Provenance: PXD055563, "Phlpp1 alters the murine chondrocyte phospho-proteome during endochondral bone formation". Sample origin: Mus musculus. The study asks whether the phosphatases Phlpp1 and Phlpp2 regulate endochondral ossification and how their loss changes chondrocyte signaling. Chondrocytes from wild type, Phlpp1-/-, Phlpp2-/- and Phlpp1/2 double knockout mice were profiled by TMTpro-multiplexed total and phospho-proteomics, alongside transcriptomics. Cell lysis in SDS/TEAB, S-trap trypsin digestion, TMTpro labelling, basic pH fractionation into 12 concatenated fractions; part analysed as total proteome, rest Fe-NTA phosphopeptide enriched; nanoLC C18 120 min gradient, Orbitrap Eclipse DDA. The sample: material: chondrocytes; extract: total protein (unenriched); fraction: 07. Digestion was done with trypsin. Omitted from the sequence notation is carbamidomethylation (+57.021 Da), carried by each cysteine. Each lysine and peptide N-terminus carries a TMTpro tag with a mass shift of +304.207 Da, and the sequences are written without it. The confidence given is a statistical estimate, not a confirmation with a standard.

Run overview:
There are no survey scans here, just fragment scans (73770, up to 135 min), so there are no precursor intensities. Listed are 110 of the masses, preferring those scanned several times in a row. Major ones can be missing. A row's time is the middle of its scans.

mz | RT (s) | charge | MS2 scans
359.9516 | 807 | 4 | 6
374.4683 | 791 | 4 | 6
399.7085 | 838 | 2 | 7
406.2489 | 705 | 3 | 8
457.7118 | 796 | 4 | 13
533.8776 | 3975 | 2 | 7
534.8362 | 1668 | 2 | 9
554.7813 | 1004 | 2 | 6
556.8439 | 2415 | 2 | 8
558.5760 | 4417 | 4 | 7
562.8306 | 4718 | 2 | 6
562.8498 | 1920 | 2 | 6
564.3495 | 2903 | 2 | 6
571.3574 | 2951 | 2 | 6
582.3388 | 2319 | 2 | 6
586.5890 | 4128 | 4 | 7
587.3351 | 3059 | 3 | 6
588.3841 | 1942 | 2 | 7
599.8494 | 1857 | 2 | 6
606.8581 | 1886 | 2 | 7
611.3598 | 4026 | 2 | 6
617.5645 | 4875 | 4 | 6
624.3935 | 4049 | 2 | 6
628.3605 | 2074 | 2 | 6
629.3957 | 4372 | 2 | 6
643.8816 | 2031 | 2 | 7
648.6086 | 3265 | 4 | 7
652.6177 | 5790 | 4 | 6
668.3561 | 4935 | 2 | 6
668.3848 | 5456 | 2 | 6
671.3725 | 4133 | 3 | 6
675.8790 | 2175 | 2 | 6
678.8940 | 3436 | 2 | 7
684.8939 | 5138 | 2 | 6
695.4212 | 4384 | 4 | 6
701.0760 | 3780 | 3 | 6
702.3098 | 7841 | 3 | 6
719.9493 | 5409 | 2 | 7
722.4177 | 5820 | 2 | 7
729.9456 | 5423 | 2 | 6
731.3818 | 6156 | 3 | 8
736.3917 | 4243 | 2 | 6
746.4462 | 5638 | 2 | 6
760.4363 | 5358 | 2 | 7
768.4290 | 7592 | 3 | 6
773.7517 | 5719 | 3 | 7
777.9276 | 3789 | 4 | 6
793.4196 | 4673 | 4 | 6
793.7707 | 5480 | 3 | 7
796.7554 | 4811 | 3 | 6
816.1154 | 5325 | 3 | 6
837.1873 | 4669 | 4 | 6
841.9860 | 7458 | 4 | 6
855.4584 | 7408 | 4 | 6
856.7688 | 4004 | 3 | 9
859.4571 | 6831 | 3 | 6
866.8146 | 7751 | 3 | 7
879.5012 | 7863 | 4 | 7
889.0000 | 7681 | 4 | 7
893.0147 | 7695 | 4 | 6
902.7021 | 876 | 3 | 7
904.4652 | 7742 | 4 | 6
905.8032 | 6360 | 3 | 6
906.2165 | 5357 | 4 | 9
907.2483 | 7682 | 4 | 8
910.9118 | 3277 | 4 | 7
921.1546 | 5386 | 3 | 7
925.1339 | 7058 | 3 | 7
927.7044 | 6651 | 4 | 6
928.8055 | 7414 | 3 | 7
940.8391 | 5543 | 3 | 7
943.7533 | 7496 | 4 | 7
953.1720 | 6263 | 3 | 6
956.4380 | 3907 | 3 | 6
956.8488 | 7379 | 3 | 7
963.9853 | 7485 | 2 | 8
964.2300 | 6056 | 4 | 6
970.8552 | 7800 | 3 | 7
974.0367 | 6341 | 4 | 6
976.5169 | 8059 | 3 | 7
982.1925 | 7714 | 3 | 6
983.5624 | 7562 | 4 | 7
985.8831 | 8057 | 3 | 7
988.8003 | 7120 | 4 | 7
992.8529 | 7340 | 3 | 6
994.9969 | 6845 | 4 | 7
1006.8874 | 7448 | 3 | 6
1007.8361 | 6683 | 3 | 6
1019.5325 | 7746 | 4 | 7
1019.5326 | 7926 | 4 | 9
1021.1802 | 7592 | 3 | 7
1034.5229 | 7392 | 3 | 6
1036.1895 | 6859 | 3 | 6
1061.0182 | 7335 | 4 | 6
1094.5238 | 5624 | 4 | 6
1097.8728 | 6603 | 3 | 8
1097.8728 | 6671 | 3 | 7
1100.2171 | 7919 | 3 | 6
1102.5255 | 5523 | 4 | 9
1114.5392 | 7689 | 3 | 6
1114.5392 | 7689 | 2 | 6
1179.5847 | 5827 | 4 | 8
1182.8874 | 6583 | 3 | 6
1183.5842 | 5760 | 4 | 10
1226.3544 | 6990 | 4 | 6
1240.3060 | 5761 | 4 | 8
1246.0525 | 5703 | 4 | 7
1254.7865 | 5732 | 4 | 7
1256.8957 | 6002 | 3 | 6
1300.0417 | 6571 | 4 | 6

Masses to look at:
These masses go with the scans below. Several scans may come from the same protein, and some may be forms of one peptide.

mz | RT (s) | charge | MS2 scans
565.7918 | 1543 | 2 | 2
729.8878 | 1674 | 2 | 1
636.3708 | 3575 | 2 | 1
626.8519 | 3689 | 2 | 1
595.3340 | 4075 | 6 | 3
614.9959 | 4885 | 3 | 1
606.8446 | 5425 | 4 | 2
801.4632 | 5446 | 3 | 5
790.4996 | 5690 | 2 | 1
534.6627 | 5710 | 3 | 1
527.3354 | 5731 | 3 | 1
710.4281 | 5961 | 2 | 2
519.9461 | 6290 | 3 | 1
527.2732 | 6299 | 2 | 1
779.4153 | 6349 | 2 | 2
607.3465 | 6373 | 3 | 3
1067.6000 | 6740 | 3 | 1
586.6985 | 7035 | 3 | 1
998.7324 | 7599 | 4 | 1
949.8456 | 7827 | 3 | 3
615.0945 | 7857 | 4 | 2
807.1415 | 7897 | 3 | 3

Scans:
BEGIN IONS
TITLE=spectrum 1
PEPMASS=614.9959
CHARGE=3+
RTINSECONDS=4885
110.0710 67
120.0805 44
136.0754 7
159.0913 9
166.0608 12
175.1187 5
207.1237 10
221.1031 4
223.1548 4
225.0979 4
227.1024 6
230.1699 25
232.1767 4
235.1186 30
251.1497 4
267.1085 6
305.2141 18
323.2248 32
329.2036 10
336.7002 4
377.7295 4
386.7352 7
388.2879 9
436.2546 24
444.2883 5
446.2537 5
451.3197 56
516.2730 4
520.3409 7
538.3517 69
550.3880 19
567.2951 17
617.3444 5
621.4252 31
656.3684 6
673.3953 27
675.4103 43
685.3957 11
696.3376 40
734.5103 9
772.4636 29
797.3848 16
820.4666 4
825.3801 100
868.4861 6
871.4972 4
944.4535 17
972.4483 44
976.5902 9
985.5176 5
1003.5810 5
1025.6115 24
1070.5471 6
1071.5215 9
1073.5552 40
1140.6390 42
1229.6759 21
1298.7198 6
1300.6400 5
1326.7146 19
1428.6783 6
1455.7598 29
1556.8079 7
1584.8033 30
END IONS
Fragment assignments: {"immonium H": 110.0710, "immonium F": 120.0805, "internal-PH-CO": 207.1237, "internal-HS": 225.0979, "internal-PH": 235.1186, "whole tag": 305.2141, "y3-H2O^2": 329.2036, "y4-H2O^2": 377.7295, "y4^2": 386.7352, "b1": 436.2546, "y1": 451.3197, "y2-H2O": 520.3409, "y2": 538.3517, "b2": 567.2951, "y3": 675.4103, "b3": 696.3376, "y4": 772.4636, "a4": 797.3848, "b4": 825.3801, "a5": 944.4535, "b5": 972.4483, "b6": 1071.5215}
Leading candidate: MMEEFVPHSK, 99%
From: Nck-associated protein 1 (Nckap1, P28660)

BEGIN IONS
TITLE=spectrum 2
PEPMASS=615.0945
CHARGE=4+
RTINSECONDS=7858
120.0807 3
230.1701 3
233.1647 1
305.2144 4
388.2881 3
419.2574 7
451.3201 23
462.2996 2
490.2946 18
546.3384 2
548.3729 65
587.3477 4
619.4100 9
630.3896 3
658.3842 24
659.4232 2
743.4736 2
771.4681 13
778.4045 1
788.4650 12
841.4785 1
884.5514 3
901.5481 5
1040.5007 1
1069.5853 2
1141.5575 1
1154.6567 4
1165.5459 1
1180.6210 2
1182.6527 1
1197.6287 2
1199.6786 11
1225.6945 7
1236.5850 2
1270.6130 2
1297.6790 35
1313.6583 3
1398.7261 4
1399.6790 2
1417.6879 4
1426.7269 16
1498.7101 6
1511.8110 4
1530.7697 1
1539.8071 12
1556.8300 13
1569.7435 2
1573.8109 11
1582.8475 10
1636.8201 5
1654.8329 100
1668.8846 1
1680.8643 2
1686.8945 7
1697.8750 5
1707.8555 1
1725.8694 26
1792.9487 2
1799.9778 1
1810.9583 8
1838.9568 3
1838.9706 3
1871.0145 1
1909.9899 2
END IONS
Fragment assignments: {"immonium F": 120.0807, "whole tag": 305.2144, "b1": 419.2574, "y1": 451.3201, "a2": 462.2996, "b2": 490.2946, "y2": 548.3729, "b3": 587.3477, "y3": 619.4100, "a4": 630.3896, "b4": 658.3842, "a5": 743.4736, "b5": 771.4681, "y11-H2O^2": 778.4045, "b6": 884.5514, "b9": 1297.6790, "y9": 1313.6583, "a10": 1398.7261, "b10": 1426.7269, "a11": 1511.8110, "b11": 1539.8071, "y11": 1573.8109, "b12-H2O": 1636.8201, "b12": 1654.8329, "y12-H2O": 1668.8846, "y12": 1686.8945, "a13": 1697.8750, "b13-H2O": 1707.8555, "b13": 1725.8694, "y13": 1799.9778, "a14": 1810.9583, "b14": 1838.9568, "y14": 1871.0145, "b15": 1909.9899}
Leading candidate: NAPAIIFIDELDAIAPK with a calcium ion in place of two protons (+37.947 Da); the site is not settled, 90%
From: Transitional endoplasmic reticulum ATPase (Vcp, Q01853)

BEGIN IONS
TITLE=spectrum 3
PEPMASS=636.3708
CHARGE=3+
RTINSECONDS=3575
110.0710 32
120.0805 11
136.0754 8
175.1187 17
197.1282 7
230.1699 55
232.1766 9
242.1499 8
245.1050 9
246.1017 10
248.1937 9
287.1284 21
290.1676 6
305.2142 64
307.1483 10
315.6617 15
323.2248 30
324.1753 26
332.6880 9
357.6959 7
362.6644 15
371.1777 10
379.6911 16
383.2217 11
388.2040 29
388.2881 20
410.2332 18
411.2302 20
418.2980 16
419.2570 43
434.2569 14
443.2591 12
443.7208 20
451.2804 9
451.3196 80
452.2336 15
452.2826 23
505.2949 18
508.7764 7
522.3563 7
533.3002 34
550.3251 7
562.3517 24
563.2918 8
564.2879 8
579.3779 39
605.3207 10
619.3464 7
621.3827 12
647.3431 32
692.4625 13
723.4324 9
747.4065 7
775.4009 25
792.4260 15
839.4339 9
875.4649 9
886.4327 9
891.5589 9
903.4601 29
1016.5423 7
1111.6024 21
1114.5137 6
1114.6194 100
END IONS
Fragment assignments: {"whole tag": 305.2142, "b1": 419.2570, "y1": 451.3196, "b2": 533.3002, "y2-NH3": 562.3517, "y2": 579.3779, "a3": 619.3464, "b3": 647.3431, "y3": 692.4625, "a4": 747.4065, "b4": 775.4009, "a5": 875.4649, "b5-NH3": 886.4327, "y5": 891.5589, "b5": 903.4601, "b6": 1016.5423}
Leading candidate: NNNQQLAQLQK, 99%
From: Nck-associated protein 1 (Nckap1, P28660)

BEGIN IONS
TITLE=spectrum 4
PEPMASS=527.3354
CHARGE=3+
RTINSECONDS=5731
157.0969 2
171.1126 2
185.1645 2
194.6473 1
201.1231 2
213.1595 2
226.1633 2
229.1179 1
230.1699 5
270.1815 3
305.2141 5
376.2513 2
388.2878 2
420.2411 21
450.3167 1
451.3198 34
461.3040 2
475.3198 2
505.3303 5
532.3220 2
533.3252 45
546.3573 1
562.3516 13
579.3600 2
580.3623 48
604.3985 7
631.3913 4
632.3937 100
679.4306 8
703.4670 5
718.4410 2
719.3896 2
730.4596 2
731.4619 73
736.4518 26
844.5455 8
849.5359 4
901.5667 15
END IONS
Fragment assignments: {"internal-GV": 157.0969, "internal-LG": 171.1126, "internal-IV-CO": 185.1645, "internal-VE-CO": 201.1231, "internal-IV": 213.1595, "y1^2": 226.1633, "internal-VE": 229.1179, "internal-VLG": 270.1815, "whole tag": 305.2141, "b1": 420.2411, "y1": 451.3198, "a2": 505.3303, "b2": 533.3252, "y2-H2O": 562.3516, "y2": 580.3623, "a3": 604.3985, "b3": 632.3937, "y3": 679.4306, "a4": 703.4670, "y4-H2O": 718.4410, "b4": 731.4619, "y4": 736.4518, "b5": 844.5455, "y5": 849.5359, "b6": 901.5667}
Leading candidate: DIVVLGVEK, 99%
From: Proteasome subunit alpha type-7 (Psma7, Q9Z2U0)

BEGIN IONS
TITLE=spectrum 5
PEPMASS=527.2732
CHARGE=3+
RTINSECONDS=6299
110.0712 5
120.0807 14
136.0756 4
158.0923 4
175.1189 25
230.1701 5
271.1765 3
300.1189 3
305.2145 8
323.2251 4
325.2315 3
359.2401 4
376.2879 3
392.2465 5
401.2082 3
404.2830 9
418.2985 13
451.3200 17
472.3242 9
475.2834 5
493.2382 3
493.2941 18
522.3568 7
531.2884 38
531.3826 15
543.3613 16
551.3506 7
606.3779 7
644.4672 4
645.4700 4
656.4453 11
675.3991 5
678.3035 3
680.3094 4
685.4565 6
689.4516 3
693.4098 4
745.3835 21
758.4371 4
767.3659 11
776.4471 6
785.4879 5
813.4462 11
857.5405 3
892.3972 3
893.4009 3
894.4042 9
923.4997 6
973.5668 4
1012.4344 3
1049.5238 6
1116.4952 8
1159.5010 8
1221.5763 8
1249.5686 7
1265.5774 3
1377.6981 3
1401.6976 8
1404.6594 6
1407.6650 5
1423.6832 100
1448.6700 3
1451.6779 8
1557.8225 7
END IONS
Fragment assignments: {"immonium F": 120.0807, "y1-NH3": 158.0923, "y1": 175.1189, "whole tag": 305.2145, "a1": 376.2879, "b1": 404.2830, "y5": 531.2884, "b2": 551.3506, "y7": 745.3835, "y9-NH3": 1012.4344, "b6": 1049.5238, "y10-NH3": 1159.5010}
Leading candidate: VFFDVDIGGER plus a sodium ion in place of a proton (+21.982 Da), site not determined, 90%
From: Peptidyl-prolyl cis-trans isomerase D (Ppid, Q9CR16)

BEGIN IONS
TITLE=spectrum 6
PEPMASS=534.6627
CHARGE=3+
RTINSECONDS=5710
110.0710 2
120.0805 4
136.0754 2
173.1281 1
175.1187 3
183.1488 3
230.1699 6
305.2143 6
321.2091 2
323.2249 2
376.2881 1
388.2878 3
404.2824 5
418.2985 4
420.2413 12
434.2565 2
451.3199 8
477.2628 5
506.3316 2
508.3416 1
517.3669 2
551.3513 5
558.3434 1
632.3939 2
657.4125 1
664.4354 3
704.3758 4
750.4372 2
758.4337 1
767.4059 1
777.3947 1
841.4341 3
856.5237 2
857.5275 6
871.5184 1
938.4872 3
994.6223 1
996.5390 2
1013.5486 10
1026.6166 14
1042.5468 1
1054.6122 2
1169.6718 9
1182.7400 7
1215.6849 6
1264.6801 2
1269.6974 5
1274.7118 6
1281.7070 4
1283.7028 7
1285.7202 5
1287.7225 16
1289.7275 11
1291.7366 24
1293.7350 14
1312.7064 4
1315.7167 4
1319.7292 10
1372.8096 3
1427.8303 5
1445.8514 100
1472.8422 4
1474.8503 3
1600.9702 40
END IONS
Fragment assignments: {"whole tag": 305.2143, "b1": 420.2413, "y1": 451.3199, "b3": 632.3939, "y4": 758.4337, "y5": 871.5184, "y8": 1182.7400}
Leading candidate: DIVVLGVEK + a sodium ion in place of a proton (+21.982 Da) (site open), 40%
From: Proteasome subunit alpha type-7 (Psma7, Q9Z2U0), if the peptide is right

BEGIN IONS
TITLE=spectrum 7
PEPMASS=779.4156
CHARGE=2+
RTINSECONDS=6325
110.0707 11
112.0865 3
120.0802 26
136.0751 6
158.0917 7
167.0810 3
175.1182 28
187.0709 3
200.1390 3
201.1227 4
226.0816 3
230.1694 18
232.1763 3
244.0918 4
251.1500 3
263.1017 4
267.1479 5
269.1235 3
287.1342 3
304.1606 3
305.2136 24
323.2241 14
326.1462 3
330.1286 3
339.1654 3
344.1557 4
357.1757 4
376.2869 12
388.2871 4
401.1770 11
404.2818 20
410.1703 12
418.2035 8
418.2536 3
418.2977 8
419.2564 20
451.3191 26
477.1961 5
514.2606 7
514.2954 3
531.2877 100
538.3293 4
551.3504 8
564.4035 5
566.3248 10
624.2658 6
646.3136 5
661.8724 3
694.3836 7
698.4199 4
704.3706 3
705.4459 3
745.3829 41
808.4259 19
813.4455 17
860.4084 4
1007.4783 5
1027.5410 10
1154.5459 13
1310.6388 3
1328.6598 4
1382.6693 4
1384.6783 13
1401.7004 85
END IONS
Relative to scan 5, this peptide measures about 21.98 Da lighter. Shared peaks include that scan's b1, b2, y1, y5 and y7. Moved by the same mass: that scan's b6 to 1027.5410.
Fragment assignments: {"immonium R-NH3": 112.0865, "immonium F": 120.0802, "y1-NH3": 158.0917, "y1": 175.1182, "internal-GE": 187.0709, "internal-GGE-H2O": 226.0816, "internal-GGE": 244.0918, "internal-FD": 263.1017, "y2-NH3": 287.1342, "y2": 304.1606, "whole tag": 305.2136, "internal-DVD": 330.1286, "y3-NH3": 344.1557, "internal-IGGE": 357.1757, "a1": 376.2869, "y4-NH3": 401.1770, "b1": 404.2818, "internal-FFD": 410.1703, "y4": 418.2035, "internal-FDVD": 477.1961, "y5-NH3": 514.2606, "y5": 531.2877, "b2": 551.3504, "y6": 646.3136, "b3": 698.4199, "y7": 745.3829, "b4": 813.4455, "y8": 860.4084, "y9": 1007.4783, "b6": 1027.5410, "y10": 1154.5459}
Leading candidate: VFFDVDIGGER, 99%
From: Peptidyl-prolyl cis-trans isomerase D (Ppid, Q9CR16)

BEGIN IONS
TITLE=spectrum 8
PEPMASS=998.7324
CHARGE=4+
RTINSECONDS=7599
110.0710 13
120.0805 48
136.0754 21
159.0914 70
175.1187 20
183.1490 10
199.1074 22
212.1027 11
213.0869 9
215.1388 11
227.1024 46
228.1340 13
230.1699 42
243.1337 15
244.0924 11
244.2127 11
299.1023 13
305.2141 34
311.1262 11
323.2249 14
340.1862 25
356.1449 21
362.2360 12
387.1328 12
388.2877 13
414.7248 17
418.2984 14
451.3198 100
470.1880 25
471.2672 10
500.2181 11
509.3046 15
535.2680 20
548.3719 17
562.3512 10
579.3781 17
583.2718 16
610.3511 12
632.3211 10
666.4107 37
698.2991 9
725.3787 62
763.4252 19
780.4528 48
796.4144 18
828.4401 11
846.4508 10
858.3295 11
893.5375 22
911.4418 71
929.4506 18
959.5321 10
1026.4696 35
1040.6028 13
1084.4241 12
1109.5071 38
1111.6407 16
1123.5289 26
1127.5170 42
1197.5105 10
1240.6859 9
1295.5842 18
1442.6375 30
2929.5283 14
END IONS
Fragment assignments: {"immonium F": 120.0805, "immonium W": 159.0914, "internal-EP-CO": 199.1074, "internal-EL-CO": 215.1388, "internal-EP": 227.1024, "internal-NL": 228.1340, "internal-EL": 243.1337, "internal-EN": 244.0924, "whole tag": 305.2141, "internal-PEL": 340.1862, "internal-EPE": 356.1449, "b1": 362.2360, "internal-CPE": 387.1328, "y1": 451.3198, "internal-PEEN": 470.1880, "internal-CPEL": 500.2181, "b2": 509.3046, "y2-NH3": 562.3512, "y2": 579.3781, "internal-PEENL": 583.2718, "b3": 610.3511, "y3": 666.4107, "internal-PEENLD": 698.2991, "b4": 725.3787, "y4-NH3": 763.4252, "y4": 780.4528, "b5": 796.4144, "y5": 893.5375, "b6": 911.4418, "b7": 1026.4696, "y6": 1040.6028, "b8-H2O": 1109.5071, "y7": 1111.6407, "b8": 1127.5170, "y8": 1240.6859, "b9-H2O": 1295.5842, "b10": 1442.6375}
Leading candidate: GFTDADN(deam)TWEPEENLDCPELIEAFLNSQK, 99%
From: Cbx3 protein (Cbx3, Q9DCC5)

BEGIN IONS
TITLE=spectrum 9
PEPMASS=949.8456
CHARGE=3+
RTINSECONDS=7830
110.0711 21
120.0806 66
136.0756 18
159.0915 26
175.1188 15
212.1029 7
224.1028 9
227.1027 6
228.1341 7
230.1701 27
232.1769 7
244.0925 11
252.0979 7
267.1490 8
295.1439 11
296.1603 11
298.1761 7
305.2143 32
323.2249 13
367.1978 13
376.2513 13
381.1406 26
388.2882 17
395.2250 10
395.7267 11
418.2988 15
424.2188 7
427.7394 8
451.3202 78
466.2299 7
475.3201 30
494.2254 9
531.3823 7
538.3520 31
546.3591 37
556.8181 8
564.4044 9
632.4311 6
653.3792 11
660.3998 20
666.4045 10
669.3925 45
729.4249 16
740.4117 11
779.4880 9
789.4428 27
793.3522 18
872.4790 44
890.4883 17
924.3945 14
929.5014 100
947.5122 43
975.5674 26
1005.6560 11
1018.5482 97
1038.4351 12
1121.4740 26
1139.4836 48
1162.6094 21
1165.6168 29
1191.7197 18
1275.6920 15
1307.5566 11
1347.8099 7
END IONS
Fragment assignments: {"immonium F": 120.0806, "internal-PE": 227.1027, "internal-NE": 244.0925, "internal-N(-nh3)GP": 252.0979, "internal-FF-CO": 267.1490, "internal-FF": 295.1439, "whole tag": 305.2143, "b1": 376.2513, "internal-N(-nh3)GPE": 381.1406, "y1": 451.3202, "b2": 475.3201, "y2": 538.3520, "b3": 546.3591, "b4": 660.3998, "y3": 669.3925, "b5": 789.4428, "b6-H2O": 872.4790, "b6": 890.4883, "b7-H2O": 929.5014, "b7": 947.5122, "b8": 1018.5482, "y8": 1162.6094, "b9": 1165.6168, "y9": 1275.6920}
Leading candidate: AVANETGAFFFLIN(-nh3)GPEIMSK, 70%
From: Transitional endoplasmic reticulum ATPase (Vcp, Q01853), if the peptide is right

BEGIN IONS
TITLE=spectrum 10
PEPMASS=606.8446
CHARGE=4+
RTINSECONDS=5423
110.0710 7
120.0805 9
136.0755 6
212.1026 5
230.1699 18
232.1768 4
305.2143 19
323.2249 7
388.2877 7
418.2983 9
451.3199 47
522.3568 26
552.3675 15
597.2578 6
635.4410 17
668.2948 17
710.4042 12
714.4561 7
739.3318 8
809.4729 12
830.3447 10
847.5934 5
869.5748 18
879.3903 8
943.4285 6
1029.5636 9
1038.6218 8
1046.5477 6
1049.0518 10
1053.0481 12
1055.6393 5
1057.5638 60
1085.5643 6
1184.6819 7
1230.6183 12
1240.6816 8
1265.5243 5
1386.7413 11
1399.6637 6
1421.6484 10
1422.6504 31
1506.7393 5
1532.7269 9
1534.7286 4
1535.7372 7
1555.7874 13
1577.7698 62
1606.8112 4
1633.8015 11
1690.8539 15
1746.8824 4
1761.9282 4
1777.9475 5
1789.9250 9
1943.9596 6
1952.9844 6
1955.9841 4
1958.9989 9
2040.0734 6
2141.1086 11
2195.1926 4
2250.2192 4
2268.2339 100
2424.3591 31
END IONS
Fragment assignments: {"whole tag": 305.2143, "y1": 451.3199, "y2": 522.3568, "y3": 635.4410, "y5": 847.5934, "b3": 1038.6218, "y7": 1055.6393, "y8": 1184.6819, "b5": 1240.6816, "y10": 1386.7413, "b8": 1577.7698, "b9": 1690.8539, "a10": 1761.9282, "b10": 1789.9250, "precursor": 2424.3591}
Leading candidate: WKDSDEADLVLAK plus a sodium ion in place of a proton (+21.982 Da), site not determined, 90%
From: Cbx3 protein (Cbx3, Q9DCC5)

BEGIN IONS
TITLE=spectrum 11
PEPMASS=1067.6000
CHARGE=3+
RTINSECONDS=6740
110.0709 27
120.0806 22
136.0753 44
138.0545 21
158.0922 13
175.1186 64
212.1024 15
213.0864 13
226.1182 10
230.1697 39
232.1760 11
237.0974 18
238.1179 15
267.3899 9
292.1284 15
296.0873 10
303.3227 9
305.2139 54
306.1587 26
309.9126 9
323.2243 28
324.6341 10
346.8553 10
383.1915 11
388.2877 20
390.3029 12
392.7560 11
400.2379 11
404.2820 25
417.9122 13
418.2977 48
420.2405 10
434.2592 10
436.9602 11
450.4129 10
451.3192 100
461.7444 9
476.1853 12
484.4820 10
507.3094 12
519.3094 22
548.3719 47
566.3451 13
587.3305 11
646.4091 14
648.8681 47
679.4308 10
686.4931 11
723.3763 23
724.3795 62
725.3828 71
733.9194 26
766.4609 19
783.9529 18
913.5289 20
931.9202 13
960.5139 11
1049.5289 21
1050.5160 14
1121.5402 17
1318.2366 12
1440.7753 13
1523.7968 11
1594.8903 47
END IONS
Fragment assignments: {"immonium F": 120.0806, "whole tag": 305.2139, "b1": 420.2405, "y1": 451.3192, "y2": 566.3451, "b6^2": 648.8681, "y3": 679.4308, "b8^2": 733.9194, "y4": 766.4609, "y5": 913.5289, "b19^2": 1318.2366, "b9": 1594.8903}
Leading candidate: DKEVTDLGQLPDPTGIFSLDK, 99%
From: Nik-related protein kinase (Nrk, Q9R0G8)

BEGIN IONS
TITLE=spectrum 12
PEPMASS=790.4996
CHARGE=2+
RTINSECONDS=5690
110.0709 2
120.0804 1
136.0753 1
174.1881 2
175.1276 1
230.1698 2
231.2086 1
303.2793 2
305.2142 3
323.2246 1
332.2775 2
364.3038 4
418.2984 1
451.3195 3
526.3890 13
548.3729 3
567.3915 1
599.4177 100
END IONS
Fragment assignments: {"whole tag": 305.2142, "y1": 451.3195}
Leading candidate: DIVVLGVEK, 60%
From: Proteasome subunit alpha type-7 (Psma7, Q9Z2U0), if the peptide is right

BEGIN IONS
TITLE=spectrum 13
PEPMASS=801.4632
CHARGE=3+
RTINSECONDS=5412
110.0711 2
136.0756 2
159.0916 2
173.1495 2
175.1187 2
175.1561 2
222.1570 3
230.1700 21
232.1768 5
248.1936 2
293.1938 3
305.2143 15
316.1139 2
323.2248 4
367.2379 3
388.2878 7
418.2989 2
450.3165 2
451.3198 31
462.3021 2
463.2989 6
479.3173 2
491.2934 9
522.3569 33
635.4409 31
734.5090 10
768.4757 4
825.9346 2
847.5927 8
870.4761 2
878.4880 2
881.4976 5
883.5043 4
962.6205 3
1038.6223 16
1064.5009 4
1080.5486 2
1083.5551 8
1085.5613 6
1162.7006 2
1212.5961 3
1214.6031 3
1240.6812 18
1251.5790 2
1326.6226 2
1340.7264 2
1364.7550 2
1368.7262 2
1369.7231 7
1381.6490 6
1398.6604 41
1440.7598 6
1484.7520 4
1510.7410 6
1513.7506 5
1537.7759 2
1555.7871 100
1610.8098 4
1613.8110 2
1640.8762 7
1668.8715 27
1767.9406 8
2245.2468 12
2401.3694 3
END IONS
Compared with scan 10, the neutral mass is about 21.98 Da lighter. Recurring here: that scan's b3, b5, y1, y2, y3 and y5. Moved by the same mass: scan 10's b8 to 1555.7871, b9 to 1668.8715, b10 to 1767.9406, y8 to 1162.7006, y10 to 1364.7550.
Fragment assignments: {"immonium W": 159.0916, "whole tag": 305.2143, "internal-DEA": 316.1139, "y1": 451.3198, "b2^2": 462.3021, "a1": 463.2989, "b1": 491.2934, "y2": 522.3569, "y3": 635.4409, "y4": 734.5090, "b9-H2O^2": 825.9346, "y5": 847.5927, "y6": 962.6205, "b3": 1038.6223, "y8": 1162.7006, "b5": 1240.6812, "y10": 1364.7550, "b6": 1369.7231, "b7": 1440.7598, "b8-H2O": 1537.7759, "b8": 1555.7871, "a9": 1640.8762, "b9": 1668.8715, "b10": 1767.9406}
Leading candidate: WKDSDEADLVLAK, 99%
From: Cbx3 protein (Cbx3, Q9DCC5)

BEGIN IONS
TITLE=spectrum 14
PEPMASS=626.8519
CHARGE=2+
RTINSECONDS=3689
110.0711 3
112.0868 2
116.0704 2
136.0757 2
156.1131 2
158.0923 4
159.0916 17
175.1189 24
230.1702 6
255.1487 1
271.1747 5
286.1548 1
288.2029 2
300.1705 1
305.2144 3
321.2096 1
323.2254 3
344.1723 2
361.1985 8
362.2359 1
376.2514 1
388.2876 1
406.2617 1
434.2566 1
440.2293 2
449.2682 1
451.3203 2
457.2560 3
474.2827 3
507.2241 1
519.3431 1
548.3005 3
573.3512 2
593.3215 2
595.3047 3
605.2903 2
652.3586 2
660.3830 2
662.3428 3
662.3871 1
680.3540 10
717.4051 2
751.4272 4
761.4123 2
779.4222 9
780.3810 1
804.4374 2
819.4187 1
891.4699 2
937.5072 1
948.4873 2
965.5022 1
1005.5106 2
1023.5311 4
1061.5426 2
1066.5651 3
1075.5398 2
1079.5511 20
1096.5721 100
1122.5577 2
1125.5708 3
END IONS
Fragment assignments: {"immonium R-NH3": 112.0868, "y1-NH3": 158.0923, "immonium W": 159.0916, "y1": 175.1189, "y2-NH3": 271.1747, "y2": 288.2029, "whole tag": 305.2144, "b1": 362.2359, "b2": 449.2682, "y3-NH3": 457.2560, "y3": 474.2827, "y4": 573.3512, "b4": 593.3215, "a5": 652.3586, "y5": 660.3830, "b5-H2O": 662.3428, "b5": 680.3540, "y6": 717.4051, "a6": 751.4272, "b6-H2O": 761.4123, "b6": 779.4222, "y7": 804.4374, "y8": 891.4699, "a7": 937.5072, "b7": 965.5022}
Leading candidate: GSSGSVWLR, 99%
From: UDP-galactose translocator (Slc35a2, Q9R0M8)

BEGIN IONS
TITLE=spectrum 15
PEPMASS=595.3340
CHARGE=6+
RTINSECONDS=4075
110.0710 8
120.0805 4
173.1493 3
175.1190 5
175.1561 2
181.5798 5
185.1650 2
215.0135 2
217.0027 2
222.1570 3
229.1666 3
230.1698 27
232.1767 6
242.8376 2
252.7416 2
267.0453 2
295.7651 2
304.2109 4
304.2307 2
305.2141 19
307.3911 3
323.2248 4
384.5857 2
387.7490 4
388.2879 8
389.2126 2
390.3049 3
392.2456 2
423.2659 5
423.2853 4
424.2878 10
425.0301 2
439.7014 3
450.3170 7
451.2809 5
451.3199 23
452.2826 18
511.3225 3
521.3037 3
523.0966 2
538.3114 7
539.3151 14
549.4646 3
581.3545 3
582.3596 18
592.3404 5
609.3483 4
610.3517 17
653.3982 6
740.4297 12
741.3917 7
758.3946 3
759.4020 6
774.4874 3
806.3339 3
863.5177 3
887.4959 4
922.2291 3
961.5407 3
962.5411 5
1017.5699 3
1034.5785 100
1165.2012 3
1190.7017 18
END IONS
Fragment assignments: nothing assigned
Leading candidate: unassigned

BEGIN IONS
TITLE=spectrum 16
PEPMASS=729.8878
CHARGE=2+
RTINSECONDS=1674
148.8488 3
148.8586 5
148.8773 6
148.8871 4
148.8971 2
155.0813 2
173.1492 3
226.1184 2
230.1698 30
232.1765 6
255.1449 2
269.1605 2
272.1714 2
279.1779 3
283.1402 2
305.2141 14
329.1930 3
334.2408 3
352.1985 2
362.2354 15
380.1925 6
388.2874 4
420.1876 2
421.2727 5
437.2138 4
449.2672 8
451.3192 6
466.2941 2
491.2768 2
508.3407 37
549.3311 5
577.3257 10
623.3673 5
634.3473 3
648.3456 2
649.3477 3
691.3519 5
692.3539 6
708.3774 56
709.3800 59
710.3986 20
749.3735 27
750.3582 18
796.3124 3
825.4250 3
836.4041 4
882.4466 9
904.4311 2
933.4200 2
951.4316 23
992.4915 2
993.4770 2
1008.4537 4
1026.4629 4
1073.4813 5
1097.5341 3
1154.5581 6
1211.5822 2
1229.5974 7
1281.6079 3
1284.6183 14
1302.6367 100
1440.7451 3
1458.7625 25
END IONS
Fragment assignments: {"whole tag": 305.2141, "a1": 334.2408, "b1": 362.2354, "a2": 421.2727, "b2": 449.2672, "y1": 451.3192, "y2": 508.3407, "a3": 549.3311, "b3": 577.3257, "y3": 623.3673, "b4": 634.3473, "y4": 710.3986, "b5": 749.3735, "y5": 825.4250, "b6": 836.4041, "y6": 882.4466, "b7-H2O": 933.4200, "b7": 951.4316, "y7-H2O": 992.4915, "y7-NH3": 993.4770, "b8": 1008.4537, "y8": 1097.5341, "precursor": 1458.7625}
Leading candidate: GSQGDSDGK, 99%
From: Ephrin-B1 (Efnb1, P52795)
Another precursor seems to contribute: GESGDPGPQGPR [z=2] - y2 272.1714, y3 329.1930, b2 491.2768, y7 708.3774, b5 750.3582, b7 904.4311

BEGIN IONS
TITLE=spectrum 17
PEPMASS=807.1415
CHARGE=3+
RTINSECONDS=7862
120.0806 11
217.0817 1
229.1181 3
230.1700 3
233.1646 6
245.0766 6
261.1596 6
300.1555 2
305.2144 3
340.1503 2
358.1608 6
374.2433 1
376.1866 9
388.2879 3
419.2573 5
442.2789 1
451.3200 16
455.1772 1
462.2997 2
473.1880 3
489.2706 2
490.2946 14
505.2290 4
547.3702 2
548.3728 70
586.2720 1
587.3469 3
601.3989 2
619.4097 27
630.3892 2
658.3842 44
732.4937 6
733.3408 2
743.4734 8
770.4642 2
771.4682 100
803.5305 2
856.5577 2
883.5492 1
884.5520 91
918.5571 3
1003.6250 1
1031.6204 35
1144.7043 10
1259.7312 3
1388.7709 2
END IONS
Relative to scan 2, the neutral mass is about 37.95 Da lighter. Recurring here: that scan's b2, b3, b4, b5, b6, y1, y2 and y3. Moved by the same mass: that scan's b9 to 1259.7312, b10 to 1388.7709.
Fragment assignments: {"immonium F": 120.0806, "internal-DE-CO": 217.0817, "internal-ID": 229.1181, "internal-IF-CO": 233.1646, "internal-DE": 245.0766, "internal-IF": 261.1596, "internal-LDA": 300.1555, "whole tag": 305.2144, "internal-IDE-H2O": 340.1503, "internal-IDE": 358.1608, "internal-IIF": 374.2433, "internal-FID": 376.1866, "b1": 419.2573, "y1": 451.3200, "a2": 462.2997, "internal-DELD": 473.1880, "internal-IFID": 489.2706, "b2": 490.2946, "internal-FIDE": 505.2290, "y2": 548.3728, "b3": 587.3469, "y3-H2O": 601.3989, "y3": 619.4097, "a4": 630.3892, "b4": 658.3842, "y4": 732.4937, "a5": 743.4734, "b5": 771.4682, "y5": 803.5305, "a6": 856.5577, "b6": 884.5520, "y6": 918.5571, "a7": 1003.6250, "b7": 1031.6204, "b8": 1144.7043, "b9": 1259.7312, "b10": 1388.7709}
Leading candidate: NAPAIIFIDELDAIAPK, 99%
From: Transitional endoplasmic reticulum ATPase (Vcp, Q01853)

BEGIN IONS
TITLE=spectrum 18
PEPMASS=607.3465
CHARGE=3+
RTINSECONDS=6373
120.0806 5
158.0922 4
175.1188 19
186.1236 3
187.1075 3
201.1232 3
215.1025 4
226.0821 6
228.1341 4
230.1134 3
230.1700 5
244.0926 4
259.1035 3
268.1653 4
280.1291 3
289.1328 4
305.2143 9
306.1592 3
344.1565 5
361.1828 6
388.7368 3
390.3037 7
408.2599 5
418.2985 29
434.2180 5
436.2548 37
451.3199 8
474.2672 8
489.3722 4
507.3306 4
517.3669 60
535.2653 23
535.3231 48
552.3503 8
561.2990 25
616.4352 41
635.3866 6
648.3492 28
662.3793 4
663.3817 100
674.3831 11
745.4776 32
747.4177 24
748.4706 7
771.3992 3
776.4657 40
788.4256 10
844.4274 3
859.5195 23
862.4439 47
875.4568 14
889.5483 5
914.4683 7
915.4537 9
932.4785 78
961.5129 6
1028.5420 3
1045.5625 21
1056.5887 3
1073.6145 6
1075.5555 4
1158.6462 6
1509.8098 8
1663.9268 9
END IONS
Fragment assignments: {"y1-NH3": 158.0922, "y1": 175.1188, "internal-VD-CO": 187.1075, "internal-VD": 215.1025, "internal-EN-H2O": 226.0821, "internal-TQ": 230.1134, "internal-EN": 244.0926, "y2-NH3": 289.1328, "whole tag": 305.2143, "y2": 306.1592, "a1": 390.3037, "b1": 418.2985, "y3": 434.2180, "a2": 489.3722, "b2": 517.3669, "y4": 535.2653, "b3": 616.4352, "y5": 648.3492, "b4": 745.4776, "y6": 747.4177, "y7-H2O": 844.4274, "b5": 859.5195, "y7": 862.4439, "y8": 961.5129, "b7-NH3": 1056.5887, "b7": 1073.6145, "y9": 1075.5555}
Leading candidate: LVVENVDVLTQMR, 99%
From: Nck-associated protein 1 (Nckap1, P28660)

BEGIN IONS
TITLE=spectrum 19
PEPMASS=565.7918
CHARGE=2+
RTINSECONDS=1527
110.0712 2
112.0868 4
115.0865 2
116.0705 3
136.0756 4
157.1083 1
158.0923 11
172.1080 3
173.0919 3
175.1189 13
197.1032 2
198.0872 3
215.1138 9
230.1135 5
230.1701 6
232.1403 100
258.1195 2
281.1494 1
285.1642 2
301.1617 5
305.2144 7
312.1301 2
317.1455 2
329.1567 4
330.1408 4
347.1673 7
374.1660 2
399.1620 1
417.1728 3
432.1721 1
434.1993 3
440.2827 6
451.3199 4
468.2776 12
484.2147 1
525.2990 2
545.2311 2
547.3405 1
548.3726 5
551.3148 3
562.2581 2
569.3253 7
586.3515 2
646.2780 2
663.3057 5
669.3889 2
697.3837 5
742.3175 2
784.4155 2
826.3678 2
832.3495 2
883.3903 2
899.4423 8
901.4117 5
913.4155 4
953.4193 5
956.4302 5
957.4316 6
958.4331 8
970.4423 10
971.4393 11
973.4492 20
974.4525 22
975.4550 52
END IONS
Fragment assignments: {"immonium R-NH3": 112.0868, "immonium Y": 136.0756, "y1-H2O": 157.1083, "y1-NH3": 158.0923, "y1": 175.1189, "y2-NH3": 215.1138, "internal-TQ": 230.1135, "y2": 232.1403, "whole tag": 305.2144, "internal-TQS": 317.1455, "y3-H2O": 329.1567, "y3-NH3": 330.1408, "y3": 347.1673, "y4-NH3": 417.1728, "internal-TQSN(deam)": 432.1721, "y4": 434.1993, "a1": 440.2827, "b1": 468.2776, "y5-NH3": 545.2311, "b2-H2O": 551.3148, "y5": 562.2581, "b2": 569.3253, "y6-NH3": 646.2780, "y6": 663.3057, "a3": 669.3889, "b3": 697.3837, "b4": 784.4155, "b5": 899.4423}
Leading candidate: YTQSN(deam)GR, 99%
From: Proteasome subunit alpha type-7 (Psma7, Q9Z2U0) (or a close relative)

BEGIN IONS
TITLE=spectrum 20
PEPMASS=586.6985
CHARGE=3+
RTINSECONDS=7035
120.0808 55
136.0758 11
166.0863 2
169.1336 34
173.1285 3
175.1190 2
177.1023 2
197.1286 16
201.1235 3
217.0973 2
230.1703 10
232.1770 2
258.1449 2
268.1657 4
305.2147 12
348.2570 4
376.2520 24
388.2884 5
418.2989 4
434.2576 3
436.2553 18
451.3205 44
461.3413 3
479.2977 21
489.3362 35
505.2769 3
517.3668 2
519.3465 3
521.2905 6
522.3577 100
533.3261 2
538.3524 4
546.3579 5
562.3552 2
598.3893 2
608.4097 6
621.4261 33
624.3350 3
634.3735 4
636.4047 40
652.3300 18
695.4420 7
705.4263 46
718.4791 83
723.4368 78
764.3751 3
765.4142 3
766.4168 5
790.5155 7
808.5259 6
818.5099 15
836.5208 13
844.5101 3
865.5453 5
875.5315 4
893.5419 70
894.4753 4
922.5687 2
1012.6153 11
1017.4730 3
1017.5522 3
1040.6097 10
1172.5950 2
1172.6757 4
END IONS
Fragment assignments: {"immonium F": 120.0808, "internal-PV-CO": 169.1336, "internal-SI-CO": 173.1285, "internal-PV": 197.1286, "internal-SI": 201.1235, "internal-SIG": 258.1449, "internal-PVA": 268.1657, "whole tag": 305.2147, "a1": 348.2570, "b1": 376.2520, "y1": 451.3205, "a2": 461.3413, "b2": 489.3362, "y2": 522.3577, "a3": 608.4097, "y3": 621.4261, "b3": 636.4047, "a4": 695.4420, "b4-H2O": 705.4263, "y4": 718.4791, "b4": 723.4368, "a5": 808.5259, "b5-H2O": 818.5099, "b5": 836.5208, "y5": 865.5453, "b6-H2O": 875.5315, "b6": 893.5419, "y6": 922.5687, "a7": 1012.6153, "b7": 1040.6097}
Leading candidate: ALFSIGFPVAK, 99%
From: Acyl-CoA dehydrogenase family member 11 (Acad11, Q80XL6)

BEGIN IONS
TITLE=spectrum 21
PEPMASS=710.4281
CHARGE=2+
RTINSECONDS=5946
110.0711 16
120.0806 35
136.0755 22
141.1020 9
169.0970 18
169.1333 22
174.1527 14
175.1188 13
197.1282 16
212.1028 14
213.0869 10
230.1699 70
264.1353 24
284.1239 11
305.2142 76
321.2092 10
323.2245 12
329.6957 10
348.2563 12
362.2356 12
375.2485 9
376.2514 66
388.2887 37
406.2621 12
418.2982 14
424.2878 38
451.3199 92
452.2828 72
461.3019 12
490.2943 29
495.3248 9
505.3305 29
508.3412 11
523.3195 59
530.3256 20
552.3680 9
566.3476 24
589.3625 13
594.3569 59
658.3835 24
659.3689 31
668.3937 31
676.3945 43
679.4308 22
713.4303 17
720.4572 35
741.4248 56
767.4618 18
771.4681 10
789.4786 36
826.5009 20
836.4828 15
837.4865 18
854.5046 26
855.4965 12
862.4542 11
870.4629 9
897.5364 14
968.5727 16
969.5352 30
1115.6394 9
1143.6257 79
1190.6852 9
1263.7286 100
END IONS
Fragment assignments: {"immonium F": 120.0806, "whole tag": 305.2142, "a1": 424.2878, "y1": 451.3199, "b1": 452.2828, "a2": 495.3248, "b2": 523.3195, "y2": 566.3476, "b3": 594.3569, "y3": 679.4308, "a4": 713.4303, "b4": 741.4248, "y4": 826.5009, "b5": 854.5046, "y5": 897.5364, "y6": 968.5727, "b6": 969.5352}
Leading candidate: FAAFIDK, 99%
Another precursor seems to contribute: APGEQTVPALNLQNAFR [z=3] - y1 175.1188, b3 530.3256, b4 659.3689, y7 862.4542, y10 1143.6257

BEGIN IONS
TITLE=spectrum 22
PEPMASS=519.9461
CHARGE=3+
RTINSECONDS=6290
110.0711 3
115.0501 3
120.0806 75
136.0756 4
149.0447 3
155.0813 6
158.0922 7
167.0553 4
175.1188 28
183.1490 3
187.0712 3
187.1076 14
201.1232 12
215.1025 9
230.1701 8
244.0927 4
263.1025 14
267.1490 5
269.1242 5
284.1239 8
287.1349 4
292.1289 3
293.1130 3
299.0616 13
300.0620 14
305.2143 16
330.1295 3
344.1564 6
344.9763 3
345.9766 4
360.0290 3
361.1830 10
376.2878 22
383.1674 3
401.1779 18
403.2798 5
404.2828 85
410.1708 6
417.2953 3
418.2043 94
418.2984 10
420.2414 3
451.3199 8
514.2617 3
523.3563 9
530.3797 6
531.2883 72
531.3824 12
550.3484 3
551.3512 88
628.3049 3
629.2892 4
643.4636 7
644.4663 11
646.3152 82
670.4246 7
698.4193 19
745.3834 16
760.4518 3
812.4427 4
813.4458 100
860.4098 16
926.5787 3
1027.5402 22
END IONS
The same neutral mass as scan 7, in a different charge state. The peaks in common include scan 7's b4, b6, y1, y4, y5, y6, y7 and y8.
Fragment assignments: {"internal-GG": 115.0501, "immonium F": 120.0806, "y1-NH3": 158.0922, "y1": 175.1188, "internal-GE": 187.0712, "internal-DV-CO": 187.1076, "internal-DV": 215.1025, "internal-GGE": 244.0927, "internal-FD": 263.1025, "y2-NH3": 287.1349, "whole tag": 305.2143, "internal-DVD": 330.1295, "y3-NH3": 344.1564, "y3": 361.1830, "a1": 376.2878, "y4-NH3": 401.1779, "b1": 404.2828, "internal-FFD": 410.1708, "y4": 418.2043, "a2": 523.3563, "y5": 531.2883, "b2": 551.3512, "y6-H2O": 628.3049, "y6-NH3": 629.2892, "y6": 646.3152, "a3": 670.4246, "b3": 698.4193, "y7": 745.3834, "b4": 813.4458, "y8": 860.4098, "b6": 1027.5402}
Leading candidate: VFFDVDIGGER, 99%
From: Peptidyl-prolyl cis-trans isomerase D (Ppid, Q9CR16)

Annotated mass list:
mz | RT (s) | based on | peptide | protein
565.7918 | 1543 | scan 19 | YTQSN(deam)GR | Psma7 (or a close relative)
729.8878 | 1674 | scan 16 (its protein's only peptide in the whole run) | GSQGDSDGK | Efnb1 (rests on one peptide)
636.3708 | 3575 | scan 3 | NNNQQLAQLQK | Nckap1
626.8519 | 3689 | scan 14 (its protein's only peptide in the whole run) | GSSGSVWLR | Slc35a2 (rests on one peptide)
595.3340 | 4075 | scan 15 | unassigned | -
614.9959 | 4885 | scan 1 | MMEEFVPHSK | Nckap1
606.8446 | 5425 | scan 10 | WKDSDEADLVLAK with a sodium ion in place of a proton (+21.982 Da) (unlocalised) | Cbx3
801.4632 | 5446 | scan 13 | WKDSDEADLVLAK | Cbx3
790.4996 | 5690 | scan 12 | DIVVLGVEK (uncertain) | Psma7, if the peptide is right
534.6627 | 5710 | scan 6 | DIVVLGVEK and a sodium ion in place of a proton (+21.982 Da), position not fixed by the fragments (only a guess) | Psma7, if the peptide is right
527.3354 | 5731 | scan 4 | DIVVLGVEK | Psma7
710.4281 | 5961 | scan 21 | FAAFIDK | -
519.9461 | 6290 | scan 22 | VFFDVDIGGER | Ppid
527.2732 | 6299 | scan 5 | VFFDVDIGGER and a sodium ion in place of a proton (+21.982 Da), position not fixed by the fragments | Ppid
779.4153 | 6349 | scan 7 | VFFDVDIGGER | Ppid
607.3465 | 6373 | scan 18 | LVVENVDVLTQMR | Nckap1
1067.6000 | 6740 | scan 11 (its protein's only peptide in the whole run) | DKEVTDLGQLPDPTGIFSLDK | Nrk (rests on one peptide)
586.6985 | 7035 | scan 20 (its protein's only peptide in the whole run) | ALFSIGFPVAK | Acad11 (rests on one peptide)
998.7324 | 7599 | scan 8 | GFTDADN(deam)TWEPEENLDCPELIEAFLNSQK | Cbx3
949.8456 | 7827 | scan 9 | AVANETGAFFFLIN(-nh3)GPEIMSK (uncertain) | Vcp, if the peptide is right
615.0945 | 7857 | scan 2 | NAPAIIFIDELDAIAPK plus a calcium ion in place of two protons (+37.947 Da), site not determined | Vcp
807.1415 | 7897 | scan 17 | NAPAIIFIDELDAIAPK | Vcp

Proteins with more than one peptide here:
- Scans 1, 3 and 18: 3 peptides of Nck-associated protein 1 (Nckap1, P28660). These scans cover residues 71-81, 192-201 and 869-881 of its 1128 residues.
- Scans 4 and 19: 2 peptides of Proteasome subunit alpha type-7 (Psma7, Q9Z2U0). These scans cover residues 39-47 and 118-124 of its 248 residues. 1 of the peptides could also come from a close relative. Scans 6 and 12 may belong here too.
- Scans 8, 10 and 13: 2 peptides of Cbx3 protein (Cbx3, Q9DCC5). These scans cover residues 53-81 and 142-154 of its 183 residues.